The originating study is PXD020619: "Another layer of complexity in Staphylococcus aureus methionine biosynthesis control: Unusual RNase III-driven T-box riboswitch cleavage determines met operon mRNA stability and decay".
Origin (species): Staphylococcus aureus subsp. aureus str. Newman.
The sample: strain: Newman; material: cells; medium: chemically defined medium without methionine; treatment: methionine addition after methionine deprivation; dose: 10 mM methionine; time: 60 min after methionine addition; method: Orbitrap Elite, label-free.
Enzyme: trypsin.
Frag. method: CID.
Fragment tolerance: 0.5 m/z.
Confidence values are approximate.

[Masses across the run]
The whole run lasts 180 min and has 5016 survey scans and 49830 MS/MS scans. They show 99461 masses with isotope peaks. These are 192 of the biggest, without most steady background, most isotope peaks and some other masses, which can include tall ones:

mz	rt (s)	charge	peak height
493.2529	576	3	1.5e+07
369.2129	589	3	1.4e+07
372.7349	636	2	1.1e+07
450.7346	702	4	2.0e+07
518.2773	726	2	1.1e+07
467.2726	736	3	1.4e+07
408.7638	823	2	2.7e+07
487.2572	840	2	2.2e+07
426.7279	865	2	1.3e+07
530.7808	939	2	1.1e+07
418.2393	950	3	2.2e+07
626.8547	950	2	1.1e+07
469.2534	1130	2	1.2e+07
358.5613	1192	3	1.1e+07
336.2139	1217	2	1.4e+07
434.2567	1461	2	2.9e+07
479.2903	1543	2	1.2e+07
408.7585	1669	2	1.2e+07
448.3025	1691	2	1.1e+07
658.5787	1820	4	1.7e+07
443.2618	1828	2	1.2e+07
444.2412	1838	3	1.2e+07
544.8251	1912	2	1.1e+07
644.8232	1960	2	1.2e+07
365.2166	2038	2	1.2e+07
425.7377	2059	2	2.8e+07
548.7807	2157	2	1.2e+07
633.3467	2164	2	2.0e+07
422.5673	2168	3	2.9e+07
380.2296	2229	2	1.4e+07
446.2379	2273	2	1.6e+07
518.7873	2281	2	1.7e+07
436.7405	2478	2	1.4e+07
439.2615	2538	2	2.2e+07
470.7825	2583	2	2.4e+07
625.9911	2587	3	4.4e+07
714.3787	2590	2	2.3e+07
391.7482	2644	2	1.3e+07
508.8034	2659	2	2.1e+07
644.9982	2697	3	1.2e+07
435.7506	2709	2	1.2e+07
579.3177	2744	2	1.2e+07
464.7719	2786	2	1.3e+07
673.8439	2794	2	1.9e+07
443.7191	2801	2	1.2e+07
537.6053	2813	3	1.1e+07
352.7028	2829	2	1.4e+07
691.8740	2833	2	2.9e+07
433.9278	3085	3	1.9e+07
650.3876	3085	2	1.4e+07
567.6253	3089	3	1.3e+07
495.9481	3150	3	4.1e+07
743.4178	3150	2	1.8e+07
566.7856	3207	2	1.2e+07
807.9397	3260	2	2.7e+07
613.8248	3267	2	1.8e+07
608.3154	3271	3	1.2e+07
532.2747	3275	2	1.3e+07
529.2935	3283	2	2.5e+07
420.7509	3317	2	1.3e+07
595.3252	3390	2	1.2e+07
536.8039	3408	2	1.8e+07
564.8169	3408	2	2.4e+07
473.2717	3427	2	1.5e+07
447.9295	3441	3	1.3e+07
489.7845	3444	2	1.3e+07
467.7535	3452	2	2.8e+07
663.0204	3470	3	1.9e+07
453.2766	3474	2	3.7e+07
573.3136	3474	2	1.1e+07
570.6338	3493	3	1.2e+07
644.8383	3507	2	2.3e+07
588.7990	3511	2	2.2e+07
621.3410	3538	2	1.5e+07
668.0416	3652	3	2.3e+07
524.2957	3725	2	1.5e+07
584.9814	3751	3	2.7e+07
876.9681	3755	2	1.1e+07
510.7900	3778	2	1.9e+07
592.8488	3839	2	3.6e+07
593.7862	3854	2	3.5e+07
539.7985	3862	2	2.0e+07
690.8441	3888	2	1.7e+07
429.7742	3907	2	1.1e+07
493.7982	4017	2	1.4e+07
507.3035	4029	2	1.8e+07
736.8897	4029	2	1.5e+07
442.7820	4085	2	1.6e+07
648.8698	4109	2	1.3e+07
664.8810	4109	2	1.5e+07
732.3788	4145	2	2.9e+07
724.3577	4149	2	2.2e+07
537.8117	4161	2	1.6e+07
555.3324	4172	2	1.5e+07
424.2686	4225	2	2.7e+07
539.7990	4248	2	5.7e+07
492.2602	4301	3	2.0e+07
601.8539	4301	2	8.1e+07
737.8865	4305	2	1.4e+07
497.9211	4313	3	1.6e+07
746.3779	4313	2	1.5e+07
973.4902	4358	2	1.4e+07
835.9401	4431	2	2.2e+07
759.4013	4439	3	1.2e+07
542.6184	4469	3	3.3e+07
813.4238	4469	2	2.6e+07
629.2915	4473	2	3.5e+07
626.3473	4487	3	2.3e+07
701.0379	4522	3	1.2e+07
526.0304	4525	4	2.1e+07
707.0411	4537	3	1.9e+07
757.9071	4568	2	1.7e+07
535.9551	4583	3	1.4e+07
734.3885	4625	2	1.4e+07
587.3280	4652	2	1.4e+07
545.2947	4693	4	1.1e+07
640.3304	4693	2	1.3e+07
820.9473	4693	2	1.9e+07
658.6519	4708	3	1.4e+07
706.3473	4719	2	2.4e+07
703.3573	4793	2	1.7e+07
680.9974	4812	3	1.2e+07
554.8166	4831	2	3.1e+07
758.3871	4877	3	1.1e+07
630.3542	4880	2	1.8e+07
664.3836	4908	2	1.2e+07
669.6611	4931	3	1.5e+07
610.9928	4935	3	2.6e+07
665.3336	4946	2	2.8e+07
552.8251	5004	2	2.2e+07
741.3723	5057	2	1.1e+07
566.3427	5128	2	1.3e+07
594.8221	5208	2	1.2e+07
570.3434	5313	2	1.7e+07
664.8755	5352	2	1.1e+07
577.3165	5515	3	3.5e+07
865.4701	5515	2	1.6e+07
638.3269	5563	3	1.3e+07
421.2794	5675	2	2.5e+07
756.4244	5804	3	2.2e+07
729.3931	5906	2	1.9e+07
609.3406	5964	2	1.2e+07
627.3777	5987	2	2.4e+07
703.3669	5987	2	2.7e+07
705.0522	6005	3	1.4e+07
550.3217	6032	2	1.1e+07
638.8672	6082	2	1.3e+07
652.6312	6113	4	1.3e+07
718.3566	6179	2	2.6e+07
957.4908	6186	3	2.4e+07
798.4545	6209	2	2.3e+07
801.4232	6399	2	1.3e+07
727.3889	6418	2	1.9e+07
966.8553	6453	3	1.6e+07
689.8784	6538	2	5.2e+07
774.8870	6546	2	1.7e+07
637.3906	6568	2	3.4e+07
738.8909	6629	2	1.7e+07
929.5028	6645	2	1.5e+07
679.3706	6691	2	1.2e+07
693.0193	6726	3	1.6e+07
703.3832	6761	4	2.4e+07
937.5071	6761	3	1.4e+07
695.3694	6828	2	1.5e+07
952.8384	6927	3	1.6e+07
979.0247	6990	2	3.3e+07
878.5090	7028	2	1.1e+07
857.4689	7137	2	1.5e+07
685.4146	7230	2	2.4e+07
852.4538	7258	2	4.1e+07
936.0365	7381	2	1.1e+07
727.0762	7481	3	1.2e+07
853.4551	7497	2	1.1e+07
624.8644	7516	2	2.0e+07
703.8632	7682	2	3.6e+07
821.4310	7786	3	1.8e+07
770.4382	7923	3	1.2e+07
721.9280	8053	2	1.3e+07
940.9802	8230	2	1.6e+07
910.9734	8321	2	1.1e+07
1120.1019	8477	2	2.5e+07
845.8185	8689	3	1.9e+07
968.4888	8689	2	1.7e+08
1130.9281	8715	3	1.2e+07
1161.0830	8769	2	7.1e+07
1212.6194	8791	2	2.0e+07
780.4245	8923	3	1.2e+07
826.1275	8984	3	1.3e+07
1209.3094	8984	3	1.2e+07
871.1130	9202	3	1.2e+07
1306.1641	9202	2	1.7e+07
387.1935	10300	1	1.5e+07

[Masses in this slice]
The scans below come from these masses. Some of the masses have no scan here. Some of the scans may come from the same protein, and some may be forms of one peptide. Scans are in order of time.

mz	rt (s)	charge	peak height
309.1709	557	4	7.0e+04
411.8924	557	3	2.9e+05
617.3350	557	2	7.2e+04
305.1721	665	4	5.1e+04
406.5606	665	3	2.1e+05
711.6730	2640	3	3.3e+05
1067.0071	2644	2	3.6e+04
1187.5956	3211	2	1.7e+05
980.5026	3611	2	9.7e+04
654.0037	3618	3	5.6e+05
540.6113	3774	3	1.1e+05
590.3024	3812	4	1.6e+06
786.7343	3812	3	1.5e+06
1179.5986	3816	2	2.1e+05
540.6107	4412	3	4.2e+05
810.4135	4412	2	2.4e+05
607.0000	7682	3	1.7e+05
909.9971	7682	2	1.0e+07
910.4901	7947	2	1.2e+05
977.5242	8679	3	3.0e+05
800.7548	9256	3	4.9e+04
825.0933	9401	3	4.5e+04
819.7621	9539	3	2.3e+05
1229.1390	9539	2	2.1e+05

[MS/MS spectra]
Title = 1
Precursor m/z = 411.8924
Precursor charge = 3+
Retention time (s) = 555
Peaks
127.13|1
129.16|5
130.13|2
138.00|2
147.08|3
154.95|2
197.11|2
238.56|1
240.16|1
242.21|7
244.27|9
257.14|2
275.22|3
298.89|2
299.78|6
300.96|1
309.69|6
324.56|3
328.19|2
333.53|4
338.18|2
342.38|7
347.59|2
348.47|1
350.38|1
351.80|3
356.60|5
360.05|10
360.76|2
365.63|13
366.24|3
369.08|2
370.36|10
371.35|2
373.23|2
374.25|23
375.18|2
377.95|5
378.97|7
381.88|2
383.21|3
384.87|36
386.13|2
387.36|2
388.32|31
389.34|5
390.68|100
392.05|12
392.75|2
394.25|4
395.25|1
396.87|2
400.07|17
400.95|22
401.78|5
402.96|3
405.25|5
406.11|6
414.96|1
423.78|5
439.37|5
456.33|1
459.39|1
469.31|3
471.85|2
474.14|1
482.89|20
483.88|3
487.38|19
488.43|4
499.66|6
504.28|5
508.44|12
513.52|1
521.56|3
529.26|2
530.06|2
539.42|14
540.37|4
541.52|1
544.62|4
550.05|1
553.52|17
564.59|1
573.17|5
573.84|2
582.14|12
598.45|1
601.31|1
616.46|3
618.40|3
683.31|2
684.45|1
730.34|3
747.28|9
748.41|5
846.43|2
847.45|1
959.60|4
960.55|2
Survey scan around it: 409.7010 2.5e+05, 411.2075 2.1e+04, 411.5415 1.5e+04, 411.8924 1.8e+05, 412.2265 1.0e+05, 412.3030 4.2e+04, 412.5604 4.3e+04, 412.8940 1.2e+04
Peptide: AM[Oxidation]RENEVIKK (99%)
Protein: Glutamine synthetase (glnA, P0A040)
Identified fragments: 147.08 [y1], 244.27 [y4(2+) or y6(3+)], 275.22 [y2], 309.69 [b5(2+)], 370.36 [y3-18], 371.35 [y3-18 iso1], 374.25 [b6(2+)], 388.32 [y3], 389.34 [y3 iso1], 423.78 [b7(2+)], 487.38 [y4], 488.43 [y4 iso1], 504.28 [b4], 508.44 [y8(2+)], 582.14 [y9(2+)], 616.46 [y5], 618.40 [b5], 747.28 [b6], 748.41 [b6 iso1], 959.60 [b8], 960.55 [b8 iso1]

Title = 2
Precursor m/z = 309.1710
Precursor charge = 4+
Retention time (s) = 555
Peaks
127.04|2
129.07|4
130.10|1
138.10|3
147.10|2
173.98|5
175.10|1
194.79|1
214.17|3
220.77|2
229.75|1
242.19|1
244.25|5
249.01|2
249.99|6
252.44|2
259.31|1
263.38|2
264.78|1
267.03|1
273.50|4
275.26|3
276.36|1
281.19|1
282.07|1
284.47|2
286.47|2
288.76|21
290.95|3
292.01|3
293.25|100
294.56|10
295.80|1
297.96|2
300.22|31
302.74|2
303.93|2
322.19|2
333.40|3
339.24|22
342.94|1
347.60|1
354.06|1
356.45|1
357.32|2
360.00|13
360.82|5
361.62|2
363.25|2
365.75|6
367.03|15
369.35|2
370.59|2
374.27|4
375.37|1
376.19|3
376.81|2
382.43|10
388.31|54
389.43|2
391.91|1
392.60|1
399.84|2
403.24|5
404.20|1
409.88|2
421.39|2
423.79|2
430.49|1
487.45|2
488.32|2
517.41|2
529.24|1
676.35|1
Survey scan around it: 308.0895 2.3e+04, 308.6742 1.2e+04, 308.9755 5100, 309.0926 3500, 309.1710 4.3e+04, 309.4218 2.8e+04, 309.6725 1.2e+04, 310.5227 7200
The same neutral mass as scan 1, in a different charge state and at about the same time. Recurring here: that scan's b6(2+), y1, y2 and y3.
Peptide: AM[Oxidation]RENEVIKK (99%)
Protein: Glutamine synthetase (glnA, P0A040)
Identified fragments: 147.10 [y1], 275.26 [y2], 339.24 [y8(3+)], 374.27 [b6(2+)], 382.43 [y9-18(3+)], 388.31 [y3], 389.43 [y3 iso1]

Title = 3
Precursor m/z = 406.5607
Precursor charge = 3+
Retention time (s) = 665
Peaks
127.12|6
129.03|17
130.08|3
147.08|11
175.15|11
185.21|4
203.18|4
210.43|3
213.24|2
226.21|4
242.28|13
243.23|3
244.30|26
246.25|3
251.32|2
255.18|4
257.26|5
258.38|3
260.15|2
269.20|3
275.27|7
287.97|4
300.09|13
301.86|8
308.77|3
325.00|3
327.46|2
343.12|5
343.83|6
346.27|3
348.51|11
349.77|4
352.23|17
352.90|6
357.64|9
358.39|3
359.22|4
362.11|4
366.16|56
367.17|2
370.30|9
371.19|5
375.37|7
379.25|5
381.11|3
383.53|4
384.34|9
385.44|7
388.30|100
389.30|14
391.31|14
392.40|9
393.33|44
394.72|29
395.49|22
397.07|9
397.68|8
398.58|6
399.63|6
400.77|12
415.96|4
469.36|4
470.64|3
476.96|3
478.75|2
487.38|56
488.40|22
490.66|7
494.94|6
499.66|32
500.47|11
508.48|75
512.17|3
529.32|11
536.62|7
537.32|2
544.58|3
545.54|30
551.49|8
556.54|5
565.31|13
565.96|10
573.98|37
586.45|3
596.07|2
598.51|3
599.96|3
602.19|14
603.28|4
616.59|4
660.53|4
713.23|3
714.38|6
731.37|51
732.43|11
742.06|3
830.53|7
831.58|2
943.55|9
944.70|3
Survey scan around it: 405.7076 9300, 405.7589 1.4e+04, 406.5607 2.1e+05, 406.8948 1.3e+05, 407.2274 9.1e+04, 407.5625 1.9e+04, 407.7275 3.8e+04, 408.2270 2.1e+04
Against scan 2, this peptide measures about 15.99 Da lighter. The peaks in common include scan 2's y1, y2 and y3.
Peptide: AMRENEVIKK (99%)
Protein: Glutamine synthetase (glnA, P0A040)
Identified fragments: 147.08 [y1], 175.15 [a2], 203.18 [b2], 244.30 [y4(2+) or y6(3+)], 275.27 [y2], 308.77 [y5(2+)], 359.22 [b3], 366.16 [b6(2+) or y6(2+)], 370.30 [y3-18], 388.30 [y3], 389.30 [y3 iso1], 400.77 [prec-18(3+)], 469.36 [y4-18], 487.38 [y4], 488.40 [y4 iso1], 508.48 [y8(2+)], 573.98 [y9(2+)], 602.19 [b5], 603.28 [b5 iso1], 731.37 [b6], 732.43 [b6 iso1], 943.55 [b8], 944.70 [b8 iso1]

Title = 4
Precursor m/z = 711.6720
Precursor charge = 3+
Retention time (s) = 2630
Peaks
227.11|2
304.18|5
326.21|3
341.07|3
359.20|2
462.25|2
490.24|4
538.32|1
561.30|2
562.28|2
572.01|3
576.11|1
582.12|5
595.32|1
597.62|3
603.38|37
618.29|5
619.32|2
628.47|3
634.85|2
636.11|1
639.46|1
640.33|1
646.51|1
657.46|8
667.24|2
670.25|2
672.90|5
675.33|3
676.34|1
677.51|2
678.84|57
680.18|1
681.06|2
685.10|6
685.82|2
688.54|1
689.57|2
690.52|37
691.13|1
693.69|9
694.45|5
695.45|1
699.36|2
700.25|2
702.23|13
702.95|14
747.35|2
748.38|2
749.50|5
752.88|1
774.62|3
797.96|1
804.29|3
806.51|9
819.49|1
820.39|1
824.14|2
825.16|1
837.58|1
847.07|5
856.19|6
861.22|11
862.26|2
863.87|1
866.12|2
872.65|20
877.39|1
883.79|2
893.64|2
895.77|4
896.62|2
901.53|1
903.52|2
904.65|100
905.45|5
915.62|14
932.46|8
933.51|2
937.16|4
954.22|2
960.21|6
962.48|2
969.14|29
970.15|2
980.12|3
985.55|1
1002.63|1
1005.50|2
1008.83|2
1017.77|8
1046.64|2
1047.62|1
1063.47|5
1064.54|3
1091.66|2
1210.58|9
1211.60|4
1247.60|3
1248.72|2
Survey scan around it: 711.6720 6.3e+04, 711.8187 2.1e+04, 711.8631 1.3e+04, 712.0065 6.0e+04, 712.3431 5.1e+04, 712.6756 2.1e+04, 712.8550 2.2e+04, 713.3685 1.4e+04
Peptide: VPEPVNQNIYEM[Oxidation]NREER (99%)
Protein: Glutamine synthetase (glnA, P0A040)
Identified fragments: 304.18 [y2], 326.21 [b3], 490.24 [y7(2+)], 572.01 [y8(2+)], 603.38 [y14(3+)], 618.29 [b6-18], 619.32 [b6-18 iso1], 628.47 [y9(2+)], 678.84 [y16(3+)], 747.35 [b7-17], 749.50 [y11(2+)], 806.51 [y12(2+)], 856.19 [y13(2+)], 904.65 [y14(2+)], 915.62 [b15(2+)], 969.14 [y15(2+)], 980.12 [b16(2+)], 1017.77 [y16(2+)]

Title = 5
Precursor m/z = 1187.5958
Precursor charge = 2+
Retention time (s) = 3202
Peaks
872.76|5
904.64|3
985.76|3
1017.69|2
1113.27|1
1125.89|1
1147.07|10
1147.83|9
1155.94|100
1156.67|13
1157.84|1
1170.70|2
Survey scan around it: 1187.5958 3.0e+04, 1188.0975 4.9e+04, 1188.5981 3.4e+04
Peptide: LKVPEPVNQNIYEM[Oxidation]NREER (60%)
Protein: Glutamine synthetase (glnA, P0A040), if the peptide is right
Identified fragments: 904.64 [y14(2+)], 1017.69 [y16(2+)]

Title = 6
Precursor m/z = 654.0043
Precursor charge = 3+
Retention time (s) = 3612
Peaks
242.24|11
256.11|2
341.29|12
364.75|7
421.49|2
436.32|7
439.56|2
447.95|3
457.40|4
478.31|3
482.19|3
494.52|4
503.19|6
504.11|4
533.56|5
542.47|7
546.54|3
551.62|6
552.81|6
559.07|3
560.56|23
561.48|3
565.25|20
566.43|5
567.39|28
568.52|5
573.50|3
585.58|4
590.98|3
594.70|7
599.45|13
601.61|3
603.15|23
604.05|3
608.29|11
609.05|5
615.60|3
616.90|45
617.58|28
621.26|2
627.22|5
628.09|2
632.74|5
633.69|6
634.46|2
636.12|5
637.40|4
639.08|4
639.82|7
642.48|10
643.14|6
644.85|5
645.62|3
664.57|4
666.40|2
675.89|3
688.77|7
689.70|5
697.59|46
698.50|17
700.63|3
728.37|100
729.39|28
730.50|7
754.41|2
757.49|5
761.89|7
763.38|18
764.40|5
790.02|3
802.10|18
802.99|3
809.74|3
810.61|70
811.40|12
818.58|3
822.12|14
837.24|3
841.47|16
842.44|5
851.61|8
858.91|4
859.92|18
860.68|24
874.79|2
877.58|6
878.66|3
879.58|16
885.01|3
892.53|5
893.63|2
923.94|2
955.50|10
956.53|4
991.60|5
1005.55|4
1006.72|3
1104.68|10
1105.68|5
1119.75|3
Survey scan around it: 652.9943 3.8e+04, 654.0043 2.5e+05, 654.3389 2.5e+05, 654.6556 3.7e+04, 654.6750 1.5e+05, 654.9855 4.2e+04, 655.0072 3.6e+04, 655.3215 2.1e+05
Peptide: LKVPEPVNQNIYEM[Oxidation]NR (99%)
Protein: Glutamine synthetase (glnA, P0A040)
Identified fragments: 242.24 [b2], 341.29 [b3], 436.32 [y3], 560.56 [b10(2+)], 565.25 [y4], 566.43 [y4 iso1], 567.39 [b5], 568.52 [b5 iso1], 599.45 [y9(2+)], 616.90 [b11(2+)], 697.59 [y11(2+)], 728.37 [y5], 729.39 [y5 iso1], 761.89 [y12(2+)], 763.38 [b7 or b13(2+)], 810.61 [y13(2+)], 841.47 [y6], 842.44 [y6 iso1], 859.92 [y14(2+)], 877.58 [b8], 878.66 [b8 iso1], 955.50 [y7], 956.53 [y7 iso1], 1005.55 [b9], 1006.72 [b9 iso1], 1119.75 [b10]

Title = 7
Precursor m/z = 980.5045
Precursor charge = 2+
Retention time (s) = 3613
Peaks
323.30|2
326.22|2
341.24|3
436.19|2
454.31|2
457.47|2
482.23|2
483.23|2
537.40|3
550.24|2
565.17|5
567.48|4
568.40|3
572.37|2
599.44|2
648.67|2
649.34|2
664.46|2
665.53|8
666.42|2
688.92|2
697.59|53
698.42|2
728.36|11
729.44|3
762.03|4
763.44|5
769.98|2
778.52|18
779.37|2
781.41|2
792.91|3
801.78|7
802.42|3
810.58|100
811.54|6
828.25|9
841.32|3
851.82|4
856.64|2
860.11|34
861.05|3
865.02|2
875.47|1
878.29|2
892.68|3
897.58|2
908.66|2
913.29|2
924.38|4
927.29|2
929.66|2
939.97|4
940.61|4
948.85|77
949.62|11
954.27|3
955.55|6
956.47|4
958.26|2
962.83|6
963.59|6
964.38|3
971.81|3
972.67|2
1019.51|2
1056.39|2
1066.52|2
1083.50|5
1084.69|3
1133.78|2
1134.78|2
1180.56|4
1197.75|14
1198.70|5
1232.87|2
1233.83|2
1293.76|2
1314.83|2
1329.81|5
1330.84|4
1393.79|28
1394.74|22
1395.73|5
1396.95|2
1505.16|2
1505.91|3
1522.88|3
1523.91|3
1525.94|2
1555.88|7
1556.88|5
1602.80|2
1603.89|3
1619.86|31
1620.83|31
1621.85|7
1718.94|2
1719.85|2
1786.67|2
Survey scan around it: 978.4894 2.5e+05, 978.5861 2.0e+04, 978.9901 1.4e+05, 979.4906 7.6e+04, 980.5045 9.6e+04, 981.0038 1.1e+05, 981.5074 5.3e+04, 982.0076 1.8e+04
The same neutral mass as scan 6, in a different charge state and at about the same time. Shared peaks include scan 6's b5, y5, y7, y9(2+), y11(2+), y12(2+), y13(2+) and y14(2+).
Peptide: LKVPEPVNQNIYEM[Oxidation]NR (99%)
Protein: Glutamine synthetase (glnA, P0A040)
Identified fragments: 341.24 [b3], 567.48 [b5], 599.44 [y9(2+)], 697.59 [y11(2+)], 728.36 [y5], 729.44 [y5 iso1], 762.03 [y12(2+)], 810.58 [y13(2+)], 828.25 [b14-17(2+)], 860.11 [y14(2+)], 955.55 [y7], 956.47 [y7 iso1], 1083.50 [y8], 1084.69 [y8 iso1], 1180.56 [y9-17], 1197.75 [y9], 1198.70 [y9 iso1], 1232.87 [b11], 1233.83 [b11 iso1], 1393.79 [y11], 1394.74 [y11 iso1], 1522.88 [y12], 1523.91 [y12 iso1], 1602.80 [y13-17], 1619.86 [y13], 1620.83 [y13 iso1], 1718.94 [y14], 1719.85 [y14 iso1]

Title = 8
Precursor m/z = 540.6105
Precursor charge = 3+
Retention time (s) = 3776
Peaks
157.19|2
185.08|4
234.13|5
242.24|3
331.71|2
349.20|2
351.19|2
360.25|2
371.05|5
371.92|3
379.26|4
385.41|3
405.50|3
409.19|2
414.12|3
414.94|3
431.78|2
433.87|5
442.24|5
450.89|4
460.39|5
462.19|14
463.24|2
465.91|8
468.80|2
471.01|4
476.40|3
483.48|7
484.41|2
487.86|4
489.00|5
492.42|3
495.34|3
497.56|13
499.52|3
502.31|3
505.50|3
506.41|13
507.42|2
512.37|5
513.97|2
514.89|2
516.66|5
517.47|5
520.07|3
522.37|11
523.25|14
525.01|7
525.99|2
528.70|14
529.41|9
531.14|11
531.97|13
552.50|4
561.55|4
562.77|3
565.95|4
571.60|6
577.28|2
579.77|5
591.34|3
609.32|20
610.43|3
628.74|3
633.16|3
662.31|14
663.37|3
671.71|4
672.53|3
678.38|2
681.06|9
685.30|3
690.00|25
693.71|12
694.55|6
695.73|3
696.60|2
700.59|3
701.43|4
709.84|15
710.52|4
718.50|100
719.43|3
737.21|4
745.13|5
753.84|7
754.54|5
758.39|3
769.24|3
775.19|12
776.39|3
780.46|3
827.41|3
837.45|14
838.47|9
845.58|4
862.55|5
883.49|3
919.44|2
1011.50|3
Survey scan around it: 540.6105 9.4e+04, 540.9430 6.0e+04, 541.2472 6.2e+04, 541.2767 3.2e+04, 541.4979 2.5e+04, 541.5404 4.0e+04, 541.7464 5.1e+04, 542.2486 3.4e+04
Peptide: ALGNHIYNQFIN[Deamidated]SK (99%)
Protein: Glutamine synthetase (glnA, P0A040)
Identified fragments: 185.08 [b2], 234.13 [y2], 242.24 [b3], 349.20 [y3], 462.19 [y4], 463.24 [y4 iso1], 506.41 [b9(2+)], 609.32 [y5], 610.43 [y5 iso1], 681.06 [y11-18(2+)], 690.00 [y11(2+)], 693.71 [b12(2+)], 709.84 [y12-17(2+) or y12-18(2+)], 718.50 [y12(2+)], 775.19 [y13(2+)], 883.49 [b8], 1011.50 [b9]

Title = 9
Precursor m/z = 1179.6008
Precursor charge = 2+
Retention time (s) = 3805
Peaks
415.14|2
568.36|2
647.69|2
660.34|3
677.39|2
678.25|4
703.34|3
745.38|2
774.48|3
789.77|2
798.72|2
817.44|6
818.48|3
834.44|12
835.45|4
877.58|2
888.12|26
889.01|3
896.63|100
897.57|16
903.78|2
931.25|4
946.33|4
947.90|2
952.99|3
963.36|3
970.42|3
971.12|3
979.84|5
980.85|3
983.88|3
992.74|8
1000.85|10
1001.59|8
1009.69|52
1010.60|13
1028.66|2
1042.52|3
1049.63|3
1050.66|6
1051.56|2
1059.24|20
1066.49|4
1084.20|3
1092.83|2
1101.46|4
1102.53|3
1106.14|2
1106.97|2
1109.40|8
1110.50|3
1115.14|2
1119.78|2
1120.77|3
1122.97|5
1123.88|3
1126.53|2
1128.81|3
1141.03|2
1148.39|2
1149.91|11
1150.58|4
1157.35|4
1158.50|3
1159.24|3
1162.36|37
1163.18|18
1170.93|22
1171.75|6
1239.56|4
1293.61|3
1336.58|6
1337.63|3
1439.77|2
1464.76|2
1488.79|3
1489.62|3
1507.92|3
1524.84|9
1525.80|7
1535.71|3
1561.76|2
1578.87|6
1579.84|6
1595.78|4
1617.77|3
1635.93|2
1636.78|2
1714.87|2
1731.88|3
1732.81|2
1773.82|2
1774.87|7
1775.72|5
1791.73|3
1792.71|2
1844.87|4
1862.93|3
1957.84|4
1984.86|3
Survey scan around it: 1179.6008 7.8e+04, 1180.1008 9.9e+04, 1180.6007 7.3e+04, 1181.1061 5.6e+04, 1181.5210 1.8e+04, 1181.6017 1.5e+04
Compared with scan 7, the neutral mass is about 398.19 Da heavier. Moved by the same mass, divided by the ion's charge: that scan's y5 to 1126.53 (y8 here), y9 to 1595.78 (y12 here), y11 to 1791.73 (y14 here), y11(2+) to 896.63 (y14(2+) here), y13(2+) to 1009.69 (y16(2+) here).
Peptide: LKVPEPVNQNIYEMNREER (99%)
Protein: Glutamine synthetase (glnA, P0A040)
Identified fragments: 415.14 [y3-18], 703.34 [y5], 745.38 [b7-18], 817.44 [y6-17], 818.48 [y6-17 iso1], 834.44 [y6], 835.45 [y6 iso1], 877.58 [b8], 896.63 [y14(2+)], 946.33 [y7-17], 963.36 [y7], 1000.85 [y16-18(2+) or y16-17(2+)], 1009.69 [y16(2+)], 1059.24 [y17(2+)], 1101.46 [b10-18], 1109.40 [y8-17], 1110.50 [y8-17 iso1], 1119.78 [b10], 1126.53 [y8], 1170.93 [prec-18(2+)], 1239.56 [y9], 1336.58 [y10-17], 1337.63 [y10-17 iso1], 1507.92 [b13-17], 1524.84 [b13], 1525.80 [b13 iso1], 1595.78 [y12], 1773.82 [y14-18], 1774.87 [y14-17], 1775.72 [y14-17 iso1], 1791.73 [y14], 1792.71 [y14 iso1]

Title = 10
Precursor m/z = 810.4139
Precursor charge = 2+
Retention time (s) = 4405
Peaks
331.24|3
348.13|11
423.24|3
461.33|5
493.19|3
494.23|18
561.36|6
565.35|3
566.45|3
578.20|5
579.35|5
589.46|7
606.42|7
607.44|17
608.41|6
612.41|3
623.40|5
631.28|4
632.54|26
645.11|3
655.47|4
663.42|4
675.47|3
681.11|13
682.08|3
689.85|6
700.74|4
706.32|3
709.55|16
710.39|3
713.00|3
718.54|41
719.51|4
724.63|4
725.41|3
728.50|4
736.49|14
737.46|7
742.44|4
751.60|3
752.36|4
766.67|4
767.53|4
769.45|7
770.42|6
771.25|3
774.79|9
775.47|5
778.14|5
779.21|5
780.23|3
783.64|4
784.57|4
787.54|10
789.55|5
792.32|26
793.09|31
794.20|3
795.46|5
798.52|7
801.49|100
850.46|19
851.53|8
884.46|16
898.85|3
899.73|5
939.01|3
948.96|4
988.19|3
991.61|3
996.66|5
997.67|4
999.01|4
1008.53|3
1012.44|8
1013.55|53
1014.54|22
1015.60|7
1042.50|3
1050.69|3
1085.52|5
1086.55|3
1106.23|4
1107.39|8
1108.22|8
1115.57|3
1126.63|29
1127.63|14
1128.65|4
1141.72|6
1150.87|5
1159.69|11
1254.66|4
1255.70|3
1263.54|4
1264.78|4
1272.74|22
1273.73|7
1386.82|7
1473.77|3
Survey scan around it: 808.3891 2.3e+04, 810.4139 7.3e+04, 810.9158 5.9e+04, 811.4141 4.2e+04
Peptide: ALGN[Deamidated]HIYNQFINSK (85%); ALGNHIYN[Deamidated]QFINSK (10%)
Protein: Glutamine synthetase (glnA, P0A040)
Identified fragments, assuming the first: 331.24 [y3-17], 348.13 [y3], 461.33 [y4], 494.23 [b5], 589.46 [b6-18], 607.44 [b6], 632.54 [y10(2+)], 681.11 [y11-18(2+)], 709.55 [y12-18(2+)], 718.54 [y12(2+)], 736.49 [y6], 737.46 [y6 iso1], 752.36 [b7-18], 774.79 [y13(2+)], 801.49 [prec-18(2+)], 850.46 [y7], 851.53 [y7 iso1], 884.46 [b8], 1012.44 [b9], 1013.55 [y8], 1014.54 [y8 iso1], 1126.63 [y9], 1127.63 [y9 iso1], 1141.72 [b10-18], 1159.69 [b10], 1254.66 [b11-18], 1272.74 [b11], 1273.73 [b11 iso1], 1386.82 [b12], 1473.77 [b13]

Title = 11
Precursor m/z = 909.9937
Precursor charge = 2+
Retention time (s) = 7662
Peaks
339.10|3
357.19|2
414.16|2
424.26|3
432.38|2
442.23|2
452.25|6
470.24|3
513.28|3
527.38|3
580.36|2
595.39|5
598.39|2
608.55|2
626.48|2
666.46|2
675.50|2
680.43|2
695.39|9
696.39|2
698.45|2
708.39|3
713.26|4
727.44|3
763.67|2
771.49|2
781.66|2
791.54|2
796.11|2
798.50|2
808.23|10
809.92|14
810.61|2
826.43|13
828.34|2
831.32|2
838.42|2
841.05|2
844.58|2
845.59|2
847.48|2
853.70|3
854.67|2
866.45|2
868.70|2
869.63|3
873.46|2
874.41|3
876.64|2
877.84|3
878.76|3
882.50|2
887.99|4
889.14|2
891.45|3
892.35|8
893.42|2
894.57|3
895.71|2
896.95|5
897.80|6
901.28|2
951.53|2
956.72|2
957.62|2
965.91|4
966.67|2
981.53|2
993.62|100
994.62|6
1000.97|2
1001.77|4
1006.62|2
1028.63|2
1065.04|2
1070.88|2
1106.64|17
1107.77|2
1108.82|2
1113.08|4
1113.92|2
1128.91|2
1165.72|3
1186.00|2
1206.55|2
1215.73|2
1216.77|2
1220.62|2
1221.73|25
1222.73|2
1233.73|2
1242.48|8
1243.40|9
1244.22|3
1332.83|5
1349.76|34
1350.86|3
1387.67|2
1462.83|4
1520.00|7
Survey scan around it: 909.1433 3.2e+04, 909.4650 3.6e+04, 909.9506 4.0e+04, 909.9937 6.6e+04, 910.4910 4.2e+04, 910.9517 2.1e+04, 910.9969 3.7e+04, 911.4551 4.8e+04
Peptide: EAVGIQDLPSTLYTALK (99%)
Protein: Glutamine synthetase (glnA, P0A040)
Identified fragments: 357.19 [b4], 452.25 [b5-18], 470.24 [b5], 580.36 [b6-18], 595.39 [y5], 598.39 [b6], 675.50 [y12(2+)], 695.39 [b7-18], 708.39 [y6], 713.26 [b7], 798.50 [a8], 809.92 [y15(2+)], 826.43 [b8], 845.59 [y16(2+)], 993.62 [y9], 994.62 [y9 iso1], 1106.64 [y10], 1107.77 [y10 iso1], 1221.73 [y11], 1222.73 [y11 iso1], 1332.83 [y12-17], 1349.76 [y12], 1350.86 [y12 iso1], 1462.83 [y13], 1520.00 [y14]

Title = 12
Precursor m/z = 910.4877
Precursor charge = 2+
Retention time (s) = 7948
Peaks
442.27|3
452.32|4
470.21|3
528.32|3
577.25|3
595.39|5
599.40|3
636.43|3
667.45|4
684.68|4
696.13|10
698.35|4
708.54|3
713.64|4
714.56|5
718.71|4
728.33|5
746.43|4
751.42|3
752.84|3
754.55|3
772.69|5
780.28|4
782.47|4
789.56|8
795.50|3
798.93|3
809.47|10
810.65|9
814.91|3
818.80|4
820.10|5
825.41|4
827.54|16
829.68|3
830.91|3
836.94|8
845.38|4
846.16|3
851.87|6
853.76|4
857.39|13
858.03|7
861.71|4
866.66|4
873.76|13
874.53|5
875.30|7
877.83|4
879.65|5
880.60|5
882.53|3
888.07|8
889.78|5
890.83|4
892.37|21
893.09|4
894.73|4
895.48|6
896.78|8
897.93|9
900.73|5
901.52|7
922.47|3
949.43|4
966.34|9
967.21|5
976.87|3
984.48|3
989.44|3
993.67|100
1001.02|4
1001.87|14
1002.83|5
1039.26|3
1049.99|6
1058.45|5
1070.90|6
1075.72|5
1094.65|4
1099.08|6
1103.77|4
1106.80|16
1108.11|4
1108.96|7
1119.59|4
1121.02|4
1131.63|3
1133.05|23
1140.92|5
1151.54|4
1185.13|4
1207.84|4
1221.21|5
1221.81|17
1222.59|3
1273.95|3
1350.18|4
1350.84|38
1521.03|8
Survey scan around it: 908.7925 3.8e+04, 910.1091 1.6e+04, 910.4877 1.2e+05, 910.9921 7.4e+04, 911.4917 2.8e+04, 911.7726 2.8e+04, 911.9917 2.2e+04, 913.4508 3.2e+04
Relative to scan 11, the neutral mass is about 0.99 Da heavier. Shared peaks include scan 11's y5, y6, y9, y10 and y11.
Peptide: EAVGIQ[Deamidated]DLPSTLYTALK (99%)
Protein: Glutamine synthetase (glnA, P0A040)
Identified fragments: 452.32 [b5-18], 595.39 [y5], 599.40 [b6], 708.54 [y6], 714.56 [b7], 809.47 [y7 or b8-18], 827.54 [b8], 896.78 [y8], 993.67 [y9], 1094.65 [b11-18], 1106.80 [y10], 1221.81 [y11], 1350.84 [y12], 1521.03 [y14]

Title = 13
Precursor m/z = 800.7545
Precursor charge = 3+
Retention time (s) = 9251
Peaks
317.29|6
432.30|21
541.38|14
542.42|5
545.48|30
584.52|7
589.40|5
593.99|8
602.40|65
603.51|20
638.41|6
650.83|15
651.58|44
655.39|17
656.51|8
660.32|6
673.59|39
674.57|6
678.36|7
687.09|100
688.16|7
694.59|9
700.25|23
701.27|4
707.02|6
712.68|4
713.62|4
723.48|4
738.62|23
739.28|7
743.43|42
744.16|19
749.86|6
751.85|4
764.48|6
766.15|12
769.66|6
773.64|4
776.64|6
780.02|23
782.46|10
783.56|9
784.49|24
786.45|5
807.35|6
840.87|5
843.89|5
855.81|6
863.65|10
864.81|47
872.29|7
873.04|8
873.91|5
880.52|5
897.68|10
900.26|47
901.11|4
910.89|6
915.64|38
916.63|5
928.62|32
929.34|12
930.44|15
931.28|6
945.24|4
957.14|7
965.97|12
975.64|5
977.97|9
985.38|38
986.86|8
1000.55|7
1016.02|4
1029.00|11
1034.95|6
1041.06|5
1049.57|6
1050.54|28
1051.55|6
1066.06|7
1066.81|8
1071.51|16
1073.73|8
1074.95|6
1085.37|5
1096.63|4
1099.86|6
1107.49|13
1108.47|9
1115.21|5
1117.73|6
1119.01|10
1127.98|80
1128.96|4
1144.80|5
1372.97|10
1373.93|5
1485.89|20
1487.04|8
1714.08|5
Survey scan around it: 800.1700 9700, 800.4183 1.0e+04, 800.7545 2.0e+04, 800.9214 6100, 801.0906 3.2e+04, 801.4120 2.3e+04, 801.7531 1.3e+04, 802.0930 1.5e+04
Peptide: SVDPAANPYMALAAILEAGLDGIK (99%)
Protein: Glutamine synthetase (glnA, P0A040)
Identified fragments: 317.29 [y3], 432.30 [y4], 541.38 [b6], 542.42 [b6 iso1], 545.48 [y5], 584.52 [y6-18], 602.40 [y6], 603.51 [y6 iso1], 638.41 [b7-17], 651.58 [b13(2+)], 655.39 [b7], 656.51 [b7 iso1], 673.59 [y7], 674.57 [y7 iso1], 687.09 [b14(2+)], 743.43 [y15(2+) or b15(2+)], 784.49 [y8-18], 864.81 [b17(2+)], 897.68 [y9-18 or b9-18], 900.26 [b18(2+)], 915.64 [y9], 916.63 [y9 iso1], 928.62 [b19(2+)], 930.44 [y18(2+)], 965.97 [y19(2+)], 985.38 [b20(2+)], 1050.54 [y21(2+)], 1071.51 [b22(2+)], 1099.86 [y11], 1107.49 [y22(2+)], 1117.73 [b11], 1127.98 [b23(2+)], 1372.97 [b14], 1373.93 [b14 iso1], 1485.89 [b15 or y15]

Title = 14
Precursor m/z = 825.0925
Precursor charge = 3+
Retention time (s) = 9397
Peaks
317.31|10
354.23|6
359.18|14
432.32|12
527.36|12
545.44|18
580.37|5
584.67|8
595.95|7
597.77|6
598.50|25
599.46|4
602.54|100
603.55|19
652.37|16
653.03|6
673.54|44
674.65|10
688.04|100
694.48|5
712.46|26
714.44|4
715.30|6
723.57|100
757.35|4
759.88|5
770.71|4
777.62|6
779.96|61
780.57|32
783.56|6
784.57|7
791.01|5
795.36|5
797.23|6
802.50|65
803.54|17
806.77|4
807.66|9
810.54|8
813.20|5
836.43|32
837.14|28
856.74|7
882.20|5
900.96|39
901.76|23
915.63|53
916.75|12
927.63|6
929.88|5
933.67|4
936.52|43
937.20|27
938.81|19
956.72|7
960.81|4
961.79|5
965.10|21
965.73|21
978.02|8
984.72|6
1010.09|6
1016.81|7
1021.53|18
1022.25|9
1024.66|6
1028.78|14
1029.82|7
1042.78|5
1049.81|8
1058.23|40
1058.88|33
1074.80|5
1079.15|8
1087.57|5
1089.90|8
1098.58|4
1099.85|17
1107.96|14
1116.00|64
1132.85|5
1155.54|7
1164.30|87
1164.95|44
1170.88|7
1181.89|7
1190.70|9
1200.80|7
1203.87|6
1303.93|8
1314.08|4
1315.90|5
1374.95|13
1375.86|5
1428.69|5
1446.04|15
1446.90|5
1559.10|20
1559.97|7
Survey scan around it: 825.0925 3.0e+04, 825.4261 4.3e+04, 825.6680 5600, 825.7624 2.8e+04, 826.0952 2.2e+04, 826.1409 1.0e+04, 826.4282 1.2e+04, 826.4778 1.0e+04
Compared with scan 13, the neutral mass is about 73.01 Da heavier. Recurring here: scan 13's y3, y4, y5, y6, y7, y9 and y11. Shifted by that mass, divided by the ion's charge: that scan's b11 to 1190.70, b13(2+) to 688.04, b14 to 1446.04, b14(2+) to 723.57, b17(2+) to 900.96.
Peptide: [Carbamidomethyl]-SVDPAANPYM[Oxidation]ALAAILEAGLDGIK (60%); SVD[Carbamidomethyl]PAANPYM[Oxidation]ALAAILEAGLDGIK (10%)
Protein: Glutamine synthetase (glnA, P0A040), if the peptide is right
Identified fragments, assuming the first: 317.31 [y3], 359.18 [b3], 432.32 [y4], 527.36 [b5], 545.44 [y5], 580.37 [b6-18], 598.50 [b6], 599.46 [b6 iso1], 602.54 [y6], 603.55 [y6 iso1], 652.37 [b12(2+)], 673.54 [y7], 674.65 [y7 iso1], 688.04 [b13(2+)], 694.48 [b7-18], 712.46 [b7], 723.57 [b14(2+)], 779.96 [b15(2+)], 784.57 [y8-18], 802.50 [y8], 803.54 [y8 iso1], 836.43 [b16(2+)], 900.96 [b17(2+)], 915.63 [y9], 916.75 [y9 iso1], 936.52 [b18(2+)], 938.81 [y18(2+)], 965.10 [b19(2+) or y19-18(2+)], 1021.53 [b20(2+)], 1028.78 [y10], 1029.82 [y10 iso1], 1058.23 [y21(2+)], 1079.15 [b21(2+)], 1099.85 [y11], 1107.96 [b22(2+)], 1116.00 [y22(2+)], 1164.30 [b23(2+)], 1170.88 [y12], 1190.70 [b11], 1374.95 [b13], 1375.86 [b13 iso1], 1446.04 [b14], 1446.90 [b14 iso1], 1559.10 [b15], 1559.97 [b15 iso1]

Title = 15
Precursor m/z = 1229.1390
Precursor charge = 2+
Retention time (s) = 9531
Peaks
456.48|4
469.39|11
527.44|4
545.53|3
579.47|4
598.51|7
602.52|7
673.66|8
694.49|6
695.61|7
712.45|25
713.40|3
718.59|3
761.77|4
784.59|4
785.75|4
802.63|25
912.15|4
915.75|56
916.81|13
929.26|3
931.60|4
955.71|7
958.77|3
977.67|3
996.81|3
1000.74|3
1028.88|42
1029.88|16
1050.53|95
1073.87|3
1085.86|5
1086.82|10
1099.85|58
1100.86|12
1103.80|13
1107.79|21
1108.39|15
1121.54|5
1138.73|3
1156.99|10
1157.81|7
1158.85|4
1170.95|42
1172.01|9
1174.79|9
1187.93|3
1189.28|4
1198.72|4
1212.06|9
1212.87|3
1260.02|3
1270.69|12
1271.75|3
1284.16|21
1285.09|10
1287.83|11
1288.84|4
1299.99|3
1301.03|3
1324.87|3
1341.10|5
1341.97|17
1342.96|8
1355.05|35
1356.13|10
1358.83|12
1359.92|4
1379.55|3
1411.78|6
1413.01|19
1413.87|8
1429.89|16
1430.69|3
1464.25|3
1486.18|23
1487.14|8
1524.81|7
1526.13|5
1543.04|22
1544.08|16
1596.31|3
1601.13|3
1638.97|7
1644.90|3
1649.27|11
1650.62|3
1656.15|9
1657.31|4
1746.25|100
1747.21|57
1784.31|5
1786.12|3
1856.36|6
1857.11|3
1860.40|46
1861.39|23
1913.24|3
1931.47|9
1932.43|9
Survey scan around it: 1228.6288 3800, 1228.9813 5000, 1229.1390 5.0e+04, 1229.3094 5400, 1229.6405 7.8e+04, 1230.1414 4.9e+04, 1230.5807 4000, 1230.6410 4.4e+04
Against scan 13, the neutral mass is about 57.02 Da heavier. Recurring here: that scan's y5, y6, y7, y9, y11, y21(2+) and y22(2+). Moved by the same mass: scan 13's b6 to 598.51, b7 to 712.45, b11 to 1174.79, b14 to 1429.89.
Peptide: [Carbamidomethyl]-SVDPAANPYMALAAILEAGLDGIK (60%)
Protein: Glutamine synthetase (glnA, P0A040), if the peptide is right
Identified fragments: 456.48 [b4], 527.44 [b5], 545.53 [y5], 598.51 [b6], 602.52 [y6], 673.66 [y7], 694.49 [b7-18], 695.61 [b7-17], 712.45 [b7], 713.40 [b7 iso1], 784.59 [y8-18], 802.63 [y8], 915.75 [y9], 916.81 [y9 iso1], 955.71 [b9-17], 1028.88 [y10], 1029.88 [y10 iso1], 1050.53 [y21(2+)], 1085.86 [b10-18], 1086.82 [b10-17], 1099.85 [y11], 1100.86 [y11 iso1], 1103.80 [b10], 1107.79 [y22(2+)], 1170.95 [y12], 1172.01 [y12 iso1], 1174.79 [b11], 1284.16 [y13], 1285.09 [y13 iso1], 1287.83 [b12], 1288.84 [b12 iso1], 1341.97 [b13-17], 1342.96 [b13-17 iso1], 1355.05 [y14], 1356.13 [y14 iso1], 1358.83 [b13], 1359.92 [b13 iso1], 1429.89 [b14], 1486.18 [y15], 1487.14 [y15 iso1], 1526.13 [b15-17], 1543.04 [b15], 1544.08 [b15 iso1], 1649.27 [y16], 1656.15 [b16], 1657.31 [b16 iso1], 1746.25 [y17], 1747.21 [y17 iso1], 1860.40 [y18], 1861.39 [y18 iso1], 1931.47 [y19], 1932.43 [y19 iso1]

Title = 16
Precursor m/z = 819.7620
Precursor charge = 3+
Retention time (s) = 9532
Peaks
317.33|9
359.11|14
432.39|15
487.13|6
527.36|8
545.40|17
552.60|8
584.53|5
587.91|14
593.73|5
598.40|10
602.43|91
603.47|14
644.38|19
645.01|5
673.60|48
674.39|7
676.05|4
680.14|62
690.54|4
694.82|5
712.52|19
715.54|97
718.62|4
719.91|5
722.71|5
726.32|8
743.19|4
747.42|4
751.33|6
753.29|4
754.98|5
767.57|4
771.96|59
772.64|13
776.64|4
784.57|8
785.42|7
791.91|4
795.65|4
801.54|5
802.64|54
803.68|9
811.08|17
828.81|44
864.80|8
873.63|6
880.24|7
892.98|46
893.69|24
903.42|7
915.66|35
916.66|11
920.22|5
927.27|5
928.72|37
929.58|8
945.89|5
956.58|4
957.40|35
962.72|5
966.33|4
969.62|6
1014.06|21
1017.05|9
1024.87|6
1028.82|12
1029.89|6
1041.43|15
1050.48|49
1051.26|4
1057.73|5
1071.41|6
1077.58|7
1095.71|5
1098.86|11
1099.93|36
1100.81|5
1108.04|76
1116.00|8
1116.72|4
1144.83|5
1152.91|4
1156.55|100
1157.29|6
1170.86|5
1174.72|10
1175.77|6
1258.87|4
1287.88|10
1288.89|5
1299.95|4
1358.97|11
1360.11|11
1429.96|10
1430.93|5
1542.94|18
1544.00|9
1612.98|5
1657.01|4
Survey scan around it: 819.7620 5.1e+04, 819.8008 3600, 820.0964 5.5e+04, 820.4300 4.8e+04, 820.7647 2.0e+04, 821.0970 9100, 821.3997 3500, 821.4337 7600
Against scan 13, this peptide measures about 57.02 Da heavier. The peaks in common include scan 13's y3, y4, y5, y6, y7, y9, y19(2+) and y21(2+). Moved by the same mass, divided by the ion's charge: scan 13's b6 to 598.40, b7 to 712.52, b11 to 1174.72, b13(2+) to 680.14, b14 to 1429.96.
Peptide: [Carbamidomethyl]-SVDPAANPYMALAAILEAGLDGIK (60%); SVD[Carbamidomethyl]PAANPYMALAAILEAGLDGIK (5%)
Protein: Glutamine synthetase (glnA, P0A040), if the peptide is right
Identified fragments, assuming the first: 317.33 [y3], 432.39 [y4], 527.36 [b5], 545.40 [y5], 584.53 [y6-18], 587.91 [b11(2+)], 598.40 [b6], 602.43 [y6], 603.47 [y6 iso1], 644.38 [b12(2+)], 673.60 [y7], 680.14 [b13(2+)], 712.52 [b7], 715.54 [b14(2+)], 771.96 [b15(2+)], 784.57 [y8-18], 802.64 [y8], 803.68 [y8 iso1], 828.81 [b16(2+)], 864.80 [y17-18(2+)], 873.63 [y17(2+)], 892.98 [b17(2+)], 915.66 [y9], 916.66 [y9 iso1], 928.72 [b18(2+)], 957.40 [b19(2+)], 966.33 [y19(2+)], 1028.82 [y10], 1029.89 [y10 iso1], 1041.43 [y21-18(2+)], 1050.48 [y21(2+)], 1098.86 [y22-18(2+)], 1099.93 [b22(2+) or y11], 1108.04 [y22(2+)], 1156.55 [b23(2+)], 1157.29 [y23(2+)], 1170.86 [y12], 1174.72 [b11], 1175.77 [b11 iso1], 1287.88 [b12], 1288.89 [b12 iso1], 1429.96 [b14], 1430.93 [b14 iso1], 1542.94 [b15], 1544.00 [b15 iso1]

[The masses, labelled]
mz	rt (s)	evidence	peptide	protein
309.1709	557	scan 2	AM[Oxidation]RENEVIKK	glnA
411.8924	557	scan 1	AM[Oxidation]RENEVIKK	glnA
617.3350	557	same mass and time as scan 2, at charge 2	AM[Oxidation]RENEVIKK	glnA
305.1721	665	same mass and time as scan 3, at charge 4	AMRENEVIKK	glnA
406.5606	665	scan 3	AMRENEVIKK	glnA
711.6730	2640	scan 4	VPEPVNQNIYEM[Oxidation]NREER	glnA
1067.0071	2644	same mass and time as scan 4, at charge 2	VPEPVNQNIYEM[Oxidation]NREER	glnA
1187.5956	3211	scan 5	LKVPEPVNQNIYEM[Oxidation]NREER (uncertain)	glnA, if the peptide is right
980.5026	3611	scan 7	LKVPEPVNQNIYEM[Oxidation]NR	glnA
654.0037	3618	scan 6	LKVPEPVNQNIYEM[Oxidation]NR	glnA
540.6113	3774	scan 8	ALGNHIYNQFIN[Deamidated]SK	glnA
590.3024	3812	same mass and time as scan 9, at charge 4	LKVPEPVNQNIYEMNREER	glnA
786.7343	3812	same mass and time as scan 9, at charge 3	LKVPEPVNQNIYEMNREER	glnA
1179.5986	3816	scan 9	LKVPEPVNQNIYEMNREER	glnA
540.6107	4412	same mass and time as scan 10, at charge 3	ALGN[Deamidated]HIYNQFINSK (site uncertain)	glnA
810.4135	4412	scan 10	ALGN[Deamidated]HIYNQFINSK (site uncertain)	glnA
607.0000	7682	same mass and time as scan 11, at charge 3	EAVGIQDLPSTLYTALK	glnA
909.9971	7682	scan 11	EAVGIQDLPSTLYTALK	glnA
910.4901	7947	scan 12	EAVGIQ[Deamidated]DLPSTLYTALK	glnA
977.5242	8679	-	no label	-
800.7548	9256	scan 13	SVDPAANPYMALAAILEAGLDGIK	glnA
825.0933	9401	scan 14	[Carbamidomethyl]-SVDPAANPYM[Oxidation]ALAAILEAGLDGIK (uncertain)	glnA, if the peptide is right
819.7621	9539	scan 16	[Carbamidomethyl]-SVDPAANPYMALAAILEAGLDGIK (uncertain)	glnA, if the peptide is right
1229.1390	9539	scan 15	[Carbamidomethyl]-SVDPAANPYMALAAILEAGLDGIK (uncertain)	glnA, if the peptide is right

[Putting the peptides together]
- Scans 1, 2, 3, 4, 6, 7, 8, 9, 10, 11, 12 and 13: 7 peptides of Glutamine synthetase (glnA, P0A040). These scans cover residues 338-361 and 364-423 of its 446 residues. Scans 5, 14, 15 and 16 may belong here too.